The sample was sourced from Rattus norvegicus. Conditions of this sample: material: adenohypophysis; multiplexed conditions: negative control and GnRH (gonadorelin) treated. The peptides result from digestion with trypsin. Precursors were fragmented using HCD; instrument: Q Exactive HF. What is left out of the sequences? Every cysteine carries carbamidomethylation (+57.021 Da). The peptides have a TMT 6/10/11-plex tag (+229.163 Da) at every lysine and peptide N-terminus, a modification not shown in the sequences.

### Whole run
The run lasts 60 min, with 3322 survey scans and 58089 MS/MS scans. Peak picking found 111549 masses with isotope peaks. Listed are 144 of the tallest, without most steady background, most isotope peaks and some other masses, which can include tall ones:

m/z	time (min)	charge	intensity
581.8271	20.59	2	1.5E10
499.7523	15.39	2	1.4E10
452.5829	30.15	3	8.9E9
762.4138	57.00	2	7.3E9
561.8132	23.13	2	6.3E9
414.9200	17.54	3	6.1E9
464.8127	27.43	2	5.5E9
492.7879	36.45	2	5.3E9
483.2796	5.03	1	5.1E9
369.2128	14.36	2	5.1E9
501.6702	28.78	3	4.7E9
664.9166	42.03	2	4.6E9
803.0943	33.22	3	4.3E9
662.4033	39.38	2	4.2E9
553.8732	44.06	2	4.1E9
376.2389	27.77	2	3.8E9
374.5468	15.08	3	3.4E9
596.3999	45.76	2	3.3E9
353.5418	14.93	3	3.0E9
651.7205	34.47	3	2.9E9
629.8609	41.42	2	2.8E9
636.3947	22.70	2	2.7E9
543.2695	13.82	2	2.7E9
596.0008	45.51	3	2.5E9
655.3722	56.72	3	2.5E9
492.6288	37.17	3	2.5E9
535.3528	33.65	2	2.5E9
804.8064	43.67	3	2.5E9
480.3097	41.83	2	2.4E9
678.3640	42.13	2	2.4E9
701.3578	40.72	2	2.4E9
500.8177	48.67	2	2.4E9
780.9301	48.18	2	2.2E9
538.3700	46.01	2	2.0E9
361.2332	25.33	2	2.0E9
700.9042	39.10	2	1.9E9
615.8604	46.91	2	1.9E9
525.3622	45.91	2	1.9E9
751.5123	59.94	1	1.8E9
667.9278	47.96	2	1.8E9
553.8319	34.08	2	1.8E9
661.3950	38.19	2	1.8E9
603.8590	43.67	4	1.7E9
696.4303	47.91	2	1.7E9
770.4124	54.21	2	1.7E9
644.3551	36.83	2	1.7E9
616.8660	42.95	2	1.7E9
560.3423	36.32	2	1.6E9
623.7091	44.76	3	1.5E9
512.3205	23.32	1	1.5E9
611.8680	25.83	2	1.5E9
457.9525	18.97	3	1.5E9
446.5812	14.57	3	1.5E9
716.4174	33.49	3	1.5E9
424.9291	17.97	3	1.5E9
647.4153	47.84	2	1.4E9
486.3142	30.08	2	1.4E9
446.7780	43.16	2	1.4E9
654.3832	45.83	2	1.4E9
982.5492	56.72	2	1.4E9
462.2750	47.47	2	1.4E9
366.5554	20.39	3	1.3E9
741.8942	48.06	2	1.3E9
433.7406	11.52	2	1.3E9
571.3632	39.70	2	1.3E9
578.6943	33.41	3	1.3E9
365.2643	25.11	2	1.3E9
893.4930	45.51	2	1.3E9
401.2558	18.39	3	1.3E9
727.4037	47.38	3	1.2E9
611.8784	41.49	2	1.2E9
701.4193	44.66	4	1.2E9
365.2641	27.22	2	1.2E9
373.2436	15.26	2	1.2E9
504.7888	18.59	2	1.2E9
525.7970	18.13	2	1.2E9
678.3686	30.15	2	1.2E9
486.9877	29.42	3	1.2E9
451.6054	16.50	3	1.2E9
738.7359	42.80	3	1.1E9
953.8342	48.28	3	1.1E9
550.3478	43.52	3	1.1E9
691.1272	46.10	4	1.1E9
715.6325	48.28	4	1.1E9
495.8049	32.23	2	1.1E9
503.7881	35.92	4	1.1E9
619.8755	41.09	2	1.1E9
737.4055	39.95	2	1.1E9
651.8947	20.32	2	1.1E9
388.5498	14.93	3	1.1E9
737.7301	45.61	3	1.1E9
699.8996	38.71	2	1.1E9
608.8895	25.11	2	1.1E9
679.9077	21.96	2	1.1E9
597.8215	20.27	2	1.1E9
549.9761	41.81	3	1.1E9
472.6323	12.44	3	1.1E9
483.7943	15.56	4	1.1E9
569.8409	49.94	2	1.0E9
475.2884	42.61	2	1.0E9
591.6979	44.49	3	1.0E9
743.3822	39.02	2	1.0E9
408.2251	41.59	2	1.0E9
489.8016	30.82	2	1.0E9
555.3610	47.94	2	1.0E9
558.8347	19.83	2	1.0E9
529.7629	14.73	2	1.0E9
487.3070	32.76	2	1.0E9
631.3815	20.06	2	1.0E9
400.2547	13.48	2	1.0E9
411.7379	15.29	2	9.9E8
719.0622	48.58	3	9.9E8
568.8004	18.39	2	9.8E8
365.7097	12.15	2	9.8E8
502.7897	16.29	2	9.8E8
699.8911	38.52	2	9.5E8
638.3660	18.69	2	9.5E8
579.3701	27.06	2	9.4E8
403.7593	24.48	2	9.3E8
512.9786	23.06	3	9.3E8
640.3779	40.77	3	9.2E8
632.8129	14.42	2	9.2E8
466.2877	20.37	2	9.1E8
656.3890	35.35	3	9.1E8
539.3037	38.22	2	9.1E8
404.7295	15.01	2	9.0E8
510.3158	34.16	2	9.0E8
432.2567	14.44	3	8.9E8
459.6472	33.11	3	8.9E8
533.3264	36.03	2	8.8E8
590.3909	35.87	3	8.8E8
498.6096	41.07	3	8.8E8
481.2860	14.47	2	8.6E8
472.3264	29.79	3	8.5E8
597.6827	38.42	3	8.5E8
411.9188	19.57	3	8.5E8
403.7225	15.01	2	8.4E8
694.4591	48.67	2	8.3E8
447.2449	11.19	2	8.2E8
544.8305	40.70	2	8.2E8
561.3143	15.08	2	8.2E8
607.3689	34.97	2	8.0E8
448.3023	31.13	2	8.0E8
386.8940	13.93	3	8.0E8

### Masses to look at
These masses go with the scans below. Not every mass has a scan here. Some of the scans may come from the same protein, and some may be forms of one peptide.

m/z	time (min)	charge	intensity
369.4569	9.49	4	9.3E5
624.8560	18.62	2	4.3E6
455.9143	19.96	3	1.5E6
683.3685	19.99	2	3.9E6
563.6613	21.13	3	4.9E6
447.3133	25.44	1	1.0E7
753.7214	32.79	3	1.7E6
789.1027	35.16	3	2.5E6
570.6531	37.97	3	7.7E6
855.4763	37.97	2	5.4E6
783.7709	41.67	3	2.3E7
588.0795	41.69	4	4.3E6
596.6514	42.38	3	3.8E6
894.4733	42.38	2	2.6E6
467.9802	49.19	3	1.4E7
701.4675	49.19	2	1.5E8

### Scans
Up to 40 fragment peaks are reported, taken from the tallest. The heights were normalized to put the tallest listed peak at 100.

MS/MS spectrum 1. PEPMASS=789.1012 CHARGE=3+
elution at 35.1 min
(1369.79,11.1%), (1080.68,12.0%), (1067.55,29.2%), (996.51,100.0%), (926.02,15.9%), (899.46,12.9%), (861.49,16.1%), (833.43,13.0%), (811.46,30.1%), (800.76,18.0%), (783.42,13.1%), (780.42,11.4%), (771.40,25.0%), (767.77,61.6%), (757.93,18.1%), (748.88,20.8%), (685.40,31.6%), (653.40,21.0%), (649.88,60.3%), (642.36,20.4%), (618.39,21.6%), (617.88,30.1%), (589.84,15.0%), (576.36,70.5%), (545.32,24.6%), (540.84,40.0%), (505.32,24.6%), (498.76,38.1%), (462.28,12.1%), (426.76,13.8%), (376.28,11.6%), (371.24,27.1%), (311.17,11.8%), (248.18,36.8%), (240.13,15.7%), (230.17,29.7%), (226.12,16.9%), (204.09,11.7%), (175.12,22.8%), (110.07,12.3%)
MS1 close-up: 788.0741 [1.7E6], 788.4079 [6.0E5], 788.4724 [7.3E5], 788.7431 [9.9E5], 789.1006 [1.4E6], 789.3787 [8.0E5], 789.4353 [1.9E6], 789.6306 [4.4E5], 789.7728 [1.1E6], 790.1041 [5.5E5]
Ion assignments:
175.12 y1 +R
371.24 y3 +PV
642.36 y6 +AAE
771.40 y7 +E
899.46 y8 +Q
996.51 y9 +P
498.76 y9²⁺
1067.55 y10 +A
505.32 b8²⁺
1080.68 b9 +A
540.84 b9²⁺
576.36 b10²⁺ +A
649.88 b11²⁺ +M(ox)
1369.79 b12 +A
685.40 b12²⁺
767.77 parent-CH4SO³⁺
783.42 parent-NH3³⁺
226.12 internal-PQ
230.17 intact tag
Likeliest peptide: VRPGSVLAAAM(ox)APQEAAEPVR, probability 99%
Protein: G protein-regulated inducer of neurite outgrowth 1 (Gprin1, A0A8I6AJM0)

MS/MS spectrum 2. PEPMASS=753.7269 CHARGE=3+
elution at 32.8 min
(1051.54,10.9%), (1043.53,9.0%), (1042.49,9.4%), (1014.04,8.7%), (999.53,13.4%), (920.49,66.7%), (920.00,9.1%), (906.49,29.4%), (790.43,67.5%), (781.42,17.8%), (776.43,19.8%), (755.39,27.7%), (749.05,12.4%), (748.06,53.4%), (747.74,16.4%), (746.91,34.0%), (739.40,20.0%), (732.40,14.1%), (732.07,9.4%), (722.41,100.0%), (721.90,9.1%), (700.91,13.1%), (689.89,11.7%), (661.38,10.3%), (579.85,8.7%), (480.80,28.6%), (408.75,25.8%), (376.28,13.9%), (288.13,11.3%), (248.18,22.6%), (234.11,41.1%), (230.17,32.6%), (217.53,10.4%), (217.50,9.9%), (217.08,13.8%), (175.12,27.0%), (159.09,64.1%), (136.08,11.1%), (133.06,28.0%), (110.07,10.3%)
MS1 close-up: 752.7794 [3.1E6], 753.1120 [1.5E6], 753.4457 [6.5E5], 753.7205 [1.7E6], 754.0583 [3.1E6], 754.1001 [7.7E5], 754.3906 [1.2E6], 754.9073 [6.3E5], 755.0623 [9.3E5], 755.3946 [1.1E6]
Ion assignments:
133.06 y1 +N
234.11 y2 +T
480.80 b5²⁺
579.85 b7²⁺ +PT
661.38 b8²⁺ +Y
689.89 b9²⁺ +G
746.91 b10²⁺ +N
790.43 b11²⁺ +S
920.49 b13²⁺ +PY
217.08 y2-NH3
781.42 b11-H2O²⁺
288.13 internal-WT
136.08 immonium Y
159.09 immonium W
230.17 intact tag
Likeliest peptide: SQASKPTYGNSPYWTN, probability 90%
Protein: Ubiquitin-associated protein 2 (Ubap2, A0A0G2JYI7)

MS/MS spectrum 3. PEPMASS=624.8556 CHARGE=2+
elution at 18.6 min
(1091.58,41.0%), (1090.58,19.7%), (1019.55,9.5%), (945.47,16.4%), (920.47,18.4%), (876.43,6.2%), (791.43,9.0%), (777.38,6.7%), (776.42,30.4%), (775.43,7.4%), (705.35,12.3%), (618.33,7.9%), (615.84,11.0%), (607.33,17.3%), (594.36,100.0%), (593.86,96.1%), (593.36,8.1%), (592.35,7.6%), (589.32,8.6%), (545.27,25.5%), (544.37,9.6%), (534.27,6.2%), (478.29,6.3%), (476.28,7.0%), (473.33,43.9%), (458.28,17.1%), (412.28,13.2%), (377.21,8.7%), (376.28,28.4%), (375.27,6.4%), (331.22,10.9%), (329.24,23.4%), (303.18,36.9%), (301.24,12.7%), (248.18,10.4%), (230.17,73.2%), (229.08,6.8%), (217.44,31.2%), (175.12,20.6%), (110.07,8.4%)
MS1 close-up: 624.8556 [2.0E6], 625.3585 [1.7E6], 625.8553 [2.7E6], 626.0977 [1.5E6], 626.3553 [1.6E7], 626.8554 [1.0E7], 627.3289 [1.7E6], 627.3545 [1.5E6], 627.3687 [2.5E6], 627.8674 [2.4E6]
Ion assignments:
376.28 y1 +K
473.33 y2 +P
544.37 y3 +A
791.43 y5 +CS
920.47 y6 +E
329.24 b1 +V
458.28 b2 +E
705.35 b4 +CS
301.24 a1
230.17 intact tag
Likeliest peptide: VECSAPK, probability 99%
Protein: G protein-regulated inducer of neurite outgrowth 1 (Gprin1, A0A8I6AJM0)

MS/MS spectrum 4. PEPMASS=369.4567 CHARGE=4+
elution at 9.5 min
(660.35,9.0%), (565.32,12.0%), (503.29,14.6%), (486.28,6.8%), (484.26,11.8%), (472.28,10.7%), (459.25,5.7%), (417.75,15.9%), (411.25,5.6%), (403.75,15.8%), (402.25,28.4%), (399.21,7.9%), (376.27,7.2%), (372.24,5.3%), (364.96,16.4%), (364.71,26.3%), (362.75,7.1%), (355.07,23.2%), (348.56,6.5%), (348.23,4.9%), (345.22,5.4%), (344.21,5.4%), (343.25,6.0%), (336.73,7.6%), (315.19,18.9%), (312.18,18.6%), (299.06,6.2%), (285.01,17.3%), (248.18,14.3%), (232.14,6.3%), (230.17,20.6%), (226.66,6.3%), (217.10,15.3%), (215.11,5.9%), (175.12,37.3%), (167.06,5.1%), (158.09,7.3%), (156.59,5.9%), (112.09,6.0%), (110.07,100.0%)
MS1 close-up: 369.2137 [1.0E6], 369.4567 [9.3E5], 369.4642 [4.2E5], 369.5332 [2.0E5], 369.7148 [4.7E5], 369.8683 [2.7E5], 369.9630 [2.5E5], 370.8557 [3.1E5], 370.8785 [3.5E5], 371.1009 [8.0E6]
Ion assignments:
175.12 y1 +R
312.18 y2 +H
156.59 y2²⁺
411.25 y3 +V
565.32 y5 +GP
344.21 b1 +N
660.35 b4 +STQ
399.21 b5²⁺ +H
484.26 b7²⁺ +LG
158.09 y1-NH3
110.07 immonium H
112.09 immonium R-NH3
230.17 intact tag
Likeliest peptide: NSTQHLGPVHR, probability 99%
Protein: NCK associated protein 1 like (Nckap1l, A0ABK0L3V1)

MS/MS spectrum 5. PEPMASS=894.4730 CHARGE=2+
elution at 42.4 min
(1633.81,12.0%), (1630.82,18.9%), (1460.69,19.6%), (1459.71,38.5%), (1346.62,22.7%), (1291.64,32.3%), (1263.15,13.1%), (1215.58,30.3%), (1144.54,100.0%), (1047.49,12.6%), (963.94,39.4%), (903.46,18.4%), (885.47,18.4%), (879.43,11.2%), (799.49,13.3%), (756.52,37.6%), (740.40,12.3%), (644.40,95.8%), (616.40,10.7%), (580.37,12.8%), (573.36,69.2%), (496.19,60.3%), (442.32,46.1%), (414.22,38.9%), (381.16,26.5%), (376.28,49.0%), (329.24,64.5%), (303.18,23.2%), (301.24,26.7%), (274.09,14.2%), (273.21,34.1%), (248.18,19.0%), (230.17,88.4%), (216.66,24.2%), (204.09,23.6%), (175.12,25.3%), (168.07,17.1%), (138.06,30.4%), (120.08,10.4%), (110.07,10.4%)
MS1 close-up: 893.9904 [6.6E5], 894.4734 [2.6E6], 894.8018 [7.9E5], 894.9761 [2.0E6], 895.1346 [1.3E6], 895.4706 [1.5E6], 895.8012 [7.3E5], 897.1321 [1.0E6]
Ion assignments:
175.12 y1 +R
303.18 y2 +Q
1047.49 y9
1144.54 y10 +P
1215.58 y11 +A
1346.62 y12 +M
1459.71 y13 +L
329.24 b1 +V
442.32 b2 +L
573.36 b3 +M
644.40 b4 +A
301.24 a1
616.40 a4
885.47 parent-H2O²⁺
230.17 intact tag
Likeliest peptide: VLMAPPSMVSNEQR, probability 99%
Protein: Exportin-4 (Xpo4, A6KHC6)

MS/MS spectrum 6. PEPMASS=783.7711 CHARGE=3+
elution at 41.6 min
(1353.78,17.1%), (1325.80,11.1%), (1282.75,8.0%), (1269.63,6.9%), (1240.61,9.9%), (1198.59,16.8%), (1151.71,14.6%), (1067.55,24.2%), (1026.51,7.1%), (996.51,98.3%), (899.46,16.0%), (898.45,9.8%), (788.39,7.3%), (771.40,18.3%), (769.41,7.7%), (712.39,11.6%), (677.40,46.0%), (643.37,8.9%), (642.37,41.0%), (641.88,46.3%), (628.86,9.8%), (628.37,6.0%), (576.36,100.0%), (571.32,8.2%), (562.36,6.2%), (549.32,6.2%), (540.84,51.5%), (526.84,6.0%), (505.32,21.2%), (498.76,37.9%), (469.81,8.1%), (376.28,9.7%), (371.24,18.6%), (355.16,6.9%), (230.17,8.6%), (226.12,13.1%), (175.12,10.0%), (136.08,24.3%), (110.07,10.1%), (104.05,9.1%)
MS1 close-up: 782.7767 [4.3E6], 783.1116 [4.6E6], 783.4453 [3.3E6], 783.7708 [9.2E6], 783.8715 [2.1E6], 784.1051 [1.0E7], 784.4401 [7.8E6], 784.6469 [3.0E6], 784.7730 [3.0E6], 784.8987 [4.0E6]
Compared with scan 1, the neutral mass is about 15.99 Da lighter. Shared peaks include scan 1's b10²⁺, y1, y3, y7, y8, y9, y9²⁺ and y10. Moved by the same mass, divided by the ion's charge: scan 1's b11²⁺ to 641.88, b12 to 1353.78, b12²⁺ to 677.40.
Ion assignments:
175.12 y1 +R
371.24 y3 +PV
571.32 y5 +AE
771.40 y7 +EA
899.46 y8 +Q
996.51 y9 +P
498.76 y9²⁺
1067.55 y10 +A
1198.59 y11 +M
1269.63 y12 +A
469.81 b7²⁺
505.32 b8²⁺ +A
540.84 b9²⁺ +A
1151.71 b10 +A
576.36 b10²⁺
1282.75 b11 +M
641.88 b11²⁺
1353.78 b12 +A
677.40 b12²⁺
1325.80 a12
226.12 internal-PQ
355.16 internal-PQE
104.05 immonium M
230.17 intact tag
Likeliest peptide: VRPGSVLAAAMAPQEAAEPVR, probability 99%
Protein: G protein-regulated inducer of neurite outgrowth 1 (Gprin1, A0A8I6AJM0)

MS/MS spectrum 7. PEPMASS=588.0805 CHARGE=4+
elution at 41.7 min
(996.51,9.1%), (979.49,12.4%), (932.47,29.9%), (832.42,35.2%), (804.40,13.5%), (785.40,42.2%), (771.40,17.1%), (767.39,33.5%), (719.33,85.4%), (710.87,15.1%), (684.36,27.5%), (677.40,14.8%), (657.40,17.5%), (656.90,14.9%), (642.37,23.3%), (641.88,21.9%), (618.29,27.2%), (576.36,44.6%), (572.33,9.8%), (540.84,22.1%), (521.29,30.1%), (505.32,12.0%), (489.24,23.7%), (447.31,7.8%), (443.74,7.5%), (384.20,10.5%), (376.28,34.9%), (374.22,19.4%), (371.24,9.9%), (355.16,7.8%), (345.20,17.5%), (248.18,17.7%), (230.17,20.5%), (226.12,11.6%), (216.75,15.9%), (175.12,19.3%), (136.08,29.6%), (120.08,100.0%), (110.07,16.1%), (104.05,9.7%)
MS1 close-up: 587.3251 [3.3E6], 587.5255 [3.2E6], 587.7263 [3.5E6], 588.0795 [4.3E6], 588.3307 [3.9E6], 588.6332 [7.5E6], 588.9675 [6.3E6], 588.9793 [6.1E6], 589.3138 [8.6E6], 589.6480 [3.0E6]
Same neutral mass as scan 6, at another charge and at about the same time. Recurring here: that scan's b9²⁺, b10²⁺, b11²⁺, b12²⁺, y1, y3, y7 and y9.
Ion assignments:
175.12 y1 +R
371.24 y3 +PV
771.40 y7
996.51 y9 +PQ
505.32 b8²⁺
540.84 b9²⁺ +A
576.36 b10²⁺ +A
641.88 b11²⁺ +M
677.40 b12²⁺ +A
979.49 y9-NH3
355.16 internal-PQE
104.05 immonium M
230.17 intact tag
Likeliest peptide: VRPGSVLAAAMAPQEAAEPVR, probability 90%
Protein: G protein-regulated inducer of neurite outgrowth 1 (Gprin1, A0A8I6AJM0)

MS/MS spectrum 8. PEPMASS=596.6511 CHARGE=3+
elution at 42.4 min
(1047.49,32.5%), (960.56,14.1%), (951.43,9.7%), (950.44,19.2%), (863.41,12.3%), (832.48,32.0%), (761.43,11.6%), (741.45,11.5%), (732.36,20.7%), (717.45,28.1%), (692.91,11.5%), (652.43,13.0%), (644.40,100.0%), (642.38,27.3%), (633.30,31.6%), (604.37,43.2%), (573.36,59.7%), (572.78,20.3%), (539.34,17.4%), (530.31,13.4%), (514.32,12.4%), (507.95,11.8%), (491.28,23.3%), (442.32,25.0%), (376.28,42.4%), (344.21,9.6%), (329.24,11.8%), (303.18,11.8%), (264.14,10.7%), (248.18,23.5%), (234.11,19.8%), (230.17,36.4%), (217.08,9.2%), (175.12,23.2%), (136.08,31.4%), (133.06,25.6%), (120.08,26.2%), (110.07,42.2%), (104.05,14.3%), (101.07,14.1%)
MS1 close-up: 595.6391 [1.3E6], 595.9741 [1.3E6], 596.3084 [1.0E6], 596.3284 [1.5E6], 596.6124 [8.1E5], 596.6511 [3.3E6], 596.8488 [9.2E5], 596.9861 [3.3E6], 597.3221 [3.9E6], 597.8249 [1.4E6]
Same neutral mass as scan 5, at another charge and at about the same time. The peaks in common include that scan's b1, b2, b3, b4, y1, y2 and y9.
Ion assignments:
175.12 y1 +R
303.18 y2 +Q
633.30 y5 +SNE
732.36 y6 +V
863.41 y7 +M
950.44 y8 +S
1047.49 y9 +P
572.78 y10²⁺ +P
329.24 b1 +V
442.32 b2 +L
573.36 b3 +M
644.40 b4 +A
741.45 b5 +P
101.07 immonium Q
104.05 immonium M
230.17 intact tag
Likeliest peptide: VLMAPPSMVSNEQR, probability 99%
Protein: Exportin-4 (Xpo4, A6KHC6)

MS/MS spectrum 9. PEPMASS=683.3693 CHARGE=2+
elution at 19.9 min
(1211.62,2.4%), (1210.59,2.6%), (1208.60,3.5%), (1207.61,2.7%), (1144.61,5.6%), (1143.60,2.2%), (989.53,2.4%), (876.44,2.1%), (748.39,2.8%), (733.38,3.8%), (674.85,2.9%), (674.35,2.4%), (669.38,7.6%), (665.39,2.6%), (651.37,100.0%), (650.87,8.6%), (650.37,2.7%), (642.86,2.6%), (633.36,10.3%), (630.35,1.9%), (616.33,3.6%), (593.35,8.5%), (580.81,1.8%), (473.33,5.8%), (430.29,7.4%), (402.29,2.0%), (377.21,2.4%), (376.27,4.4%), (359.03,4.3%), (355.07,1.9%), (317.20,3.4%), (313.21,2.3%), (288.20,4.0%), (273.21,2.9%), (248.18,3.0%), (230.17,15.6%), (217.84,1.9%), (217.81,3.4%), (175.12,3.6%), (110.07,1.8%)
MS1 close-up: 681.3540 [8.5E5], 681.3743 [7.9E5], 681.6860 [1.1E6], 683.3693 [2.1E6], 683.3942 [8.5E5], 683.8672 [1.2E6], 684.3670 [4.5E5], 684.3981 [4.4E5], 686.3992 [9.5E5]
Ion assignments:
376.27 y1 +K
473.33 y2 +P
633.36 y3 +C
748.39 y4 +D
876.44 y5 +Q
989.53 y6 +L
377.21 b1 +M(ox)
733.38 b4 +LQD
616.33 y3-NH3
669.38 b4-CH4SO
651.37 parent-CH4SO²⁺
674.35 parent-H2O²⁺
674.85 parent-NH3²⁺
230.17 intact tag
Likeliest peptide: M(ox)LQDCPK, probability 99%
Protein: non-specific serine/threonine protein kinase (Mapkapk2, Q80ZF4)

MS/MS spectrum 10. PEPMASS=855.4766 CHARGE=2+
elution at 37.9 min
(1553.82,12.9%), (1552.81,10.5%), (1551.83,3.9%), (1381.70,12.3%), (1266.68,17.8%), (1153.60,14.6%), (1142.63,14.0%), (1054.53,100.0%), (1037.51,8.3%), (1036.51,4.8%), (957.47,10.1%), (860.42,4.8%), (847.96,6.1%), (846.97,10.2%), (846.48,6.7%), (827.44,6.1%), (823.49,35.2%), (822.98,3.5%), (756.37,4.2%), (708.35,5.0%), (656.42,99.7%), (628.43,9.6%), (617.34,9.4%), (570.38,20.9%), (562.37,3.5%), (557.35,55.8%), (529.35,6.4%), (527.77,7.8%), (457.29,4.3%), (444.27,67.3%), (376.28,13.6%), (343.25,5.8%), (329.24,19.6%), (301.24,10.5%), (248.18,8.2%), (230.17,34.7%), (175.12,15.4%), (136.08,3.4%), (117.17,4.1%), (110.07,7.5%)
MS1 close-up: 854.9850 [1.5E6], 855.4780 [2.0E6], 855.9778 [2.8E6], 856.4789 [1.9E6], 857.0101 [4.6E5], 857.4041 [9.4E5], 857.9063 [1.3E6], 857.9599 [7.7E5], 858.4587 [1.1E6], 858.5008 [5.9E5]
Ion assignments:
175.12 y1 +R
617.34 y6
860.42 y9 +GGE
957.47 y10 +P
1054.53 y11 +P
527.77 y11²⁺
1153.60 y12 +V
1266.68 y13 +I
1381.70 y14 +D
329.24 b1 +V
444.27 b2 +D
557.35 b3 +I
656.42 b4 +V
1037.51 y11-NH3
301.24 a1
529.35 a3
628.43 a4
230.17 intact tag
Likeliest peptide: VDIVPPGGENAGSLR, probability 99%
Protein: G protein-regulated inducer of neurite outgrowth 1 (Gprin1, A0A8I6AJM0)

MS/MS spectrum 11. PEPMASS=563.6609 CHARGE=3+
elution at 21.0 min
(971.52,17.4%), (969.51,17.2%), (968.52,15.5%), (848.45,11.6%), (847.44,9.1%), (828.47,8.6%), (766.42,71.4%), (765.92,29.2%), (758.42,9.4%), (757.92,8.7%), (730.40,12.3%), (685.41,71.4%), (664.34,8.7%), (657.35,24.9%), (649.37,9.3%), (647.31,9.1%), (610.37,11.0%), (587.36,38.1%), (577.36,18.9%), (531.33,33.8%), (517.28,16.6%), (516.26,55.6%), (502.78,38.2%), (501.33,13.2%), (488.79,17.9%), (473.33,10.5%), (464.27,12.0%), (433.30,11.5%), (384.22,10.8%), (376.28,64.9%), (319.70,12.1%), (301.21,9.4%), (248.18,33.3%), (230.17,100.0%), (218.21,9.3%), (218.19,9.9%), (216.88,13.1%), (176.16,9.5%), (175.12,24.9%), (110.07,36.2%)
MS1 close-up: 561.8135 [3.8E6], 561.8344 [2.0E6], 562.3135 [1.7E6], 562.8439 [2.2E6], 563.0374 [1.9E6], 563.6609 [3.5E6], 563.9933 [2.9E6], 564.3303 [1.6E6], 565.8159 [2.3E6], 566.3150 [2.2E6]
Ion assignments:
376.28 y1 +K
685.41 y4 +PPD
587.36 y6²⁺ +MK
516.26 b3 +GND
502.78 b5²⁺ +MK
657.35 b8²⁺ +PPD
230.17 intact tag
Likeliest peptide: GNDMKPPDK, probability 99%
Protein: G protein-regulated inducer of neurite outgrowth 1 (Gprin1, A0A8I6AJM0)

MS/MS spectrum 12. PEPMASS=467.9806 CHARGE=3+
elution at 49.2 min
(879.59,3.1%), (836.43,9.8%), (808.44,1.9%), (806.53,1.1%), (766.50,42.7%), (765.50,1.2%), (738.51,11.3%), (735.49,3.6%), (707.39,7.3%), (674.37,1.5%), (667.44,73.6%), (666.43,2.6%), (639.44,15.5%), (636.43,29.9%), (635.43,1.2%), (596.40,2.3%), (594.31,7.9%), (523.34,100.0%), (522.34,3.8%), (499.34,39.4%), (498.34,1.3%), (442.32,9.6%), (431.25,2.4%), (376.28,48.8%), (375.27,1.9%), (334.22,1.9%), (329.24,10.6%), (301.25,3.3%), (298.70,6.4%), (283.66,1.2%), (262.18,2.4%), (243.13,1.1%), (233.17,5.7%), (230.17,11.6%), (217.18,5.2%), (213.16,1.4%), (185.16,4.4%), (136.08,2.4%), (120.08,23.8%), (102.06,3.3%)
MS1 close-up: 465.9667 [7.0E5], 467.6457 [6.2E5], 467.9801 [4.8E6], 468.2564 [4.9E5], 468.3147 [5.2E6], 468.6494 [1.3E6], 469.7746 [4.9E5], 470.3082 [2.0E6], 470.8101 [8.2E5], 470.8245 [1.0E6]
Ion assignments:
376.28 y1 +K
523.34 y2 +F
262.18 y2²⁺
636.43 y3 +I
735.49 y4 +V
806.53 y5 +A
329.24 b1 +V
442.32 b2 +L
499.34 b3 +G
596.40 b4 +P
667.44 b5 +A
766.50 b6 +V
879.59 b7 +I
301.25 a1
639.44 a5
738.51 a6
185.16 internal-VI-CO
213.16 internal-VI
120.08 immonium F
230.17 intact tag
Likeliest peptide: VLGPAVIFK, probability 99%
Protein: Receptor-type tyrosine-protein phosphatase N2 (Ptprn2, Q63475)

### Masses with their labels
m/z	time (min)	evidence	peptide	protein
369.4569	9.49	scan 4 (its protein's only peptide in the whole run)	NSTQHLGPVHR	Nckap1l (rests on one peptide)
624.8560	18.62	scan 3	VECSAPK	Gprin1
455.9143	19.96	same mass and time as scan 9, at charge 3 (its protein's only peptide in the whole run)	M(ox)LQDCPK	Mapkapk2 (rests on one peptide)
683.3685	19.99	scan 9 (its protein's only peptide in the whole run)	M(ox)LQDCPK	Mapkapk2 (rests on one peptide)
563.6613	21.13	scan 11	GNDMKPPDK	Gprin1
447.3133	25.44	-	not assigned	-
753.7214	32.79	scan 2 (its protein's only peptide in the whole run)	SQASKPTYGNSPYWTN	Ubap2 (rests on one peptide)
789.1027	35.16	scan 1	VRPGSVLAAAM(ox)APQEAAEPVR	Gprin1
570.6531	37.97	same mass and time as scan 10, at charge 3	VDIVPPGGENAGSLR	Gprin1
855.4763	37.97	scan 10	VDIVPPGGENAGSLR	Gprin1
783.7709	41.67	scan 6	VRPGSVLAAAMAPQEAAEPVR	Gprin1
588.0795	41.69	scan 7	VRPGSVLAAAMAPQEAAEPVR	Gprin1
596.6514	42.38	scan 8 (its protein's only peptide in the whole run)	VLMAPPSMVSNEQR	Xpo4 (rests on one peptide)
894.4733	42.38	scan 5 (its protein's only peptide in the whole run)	VLMAPPSMVSNEQR	Xpo4 (rests on one peptide)
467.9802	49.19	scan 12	VLGPAVIFK	Ptprn2
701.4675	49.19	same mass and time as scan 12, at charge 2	VLGPAVIFK	Ptprn2

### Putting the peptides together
- Scans 1, 3, 6, 7, 10 and 11: 4 peptides of G protein-regulated inducer of neurite outgrowth 1 (Gprin1, A0A8I6AJM0). These scans cover residues 148-154, 172-186, 224-232 and 797-817 of its 914 residues.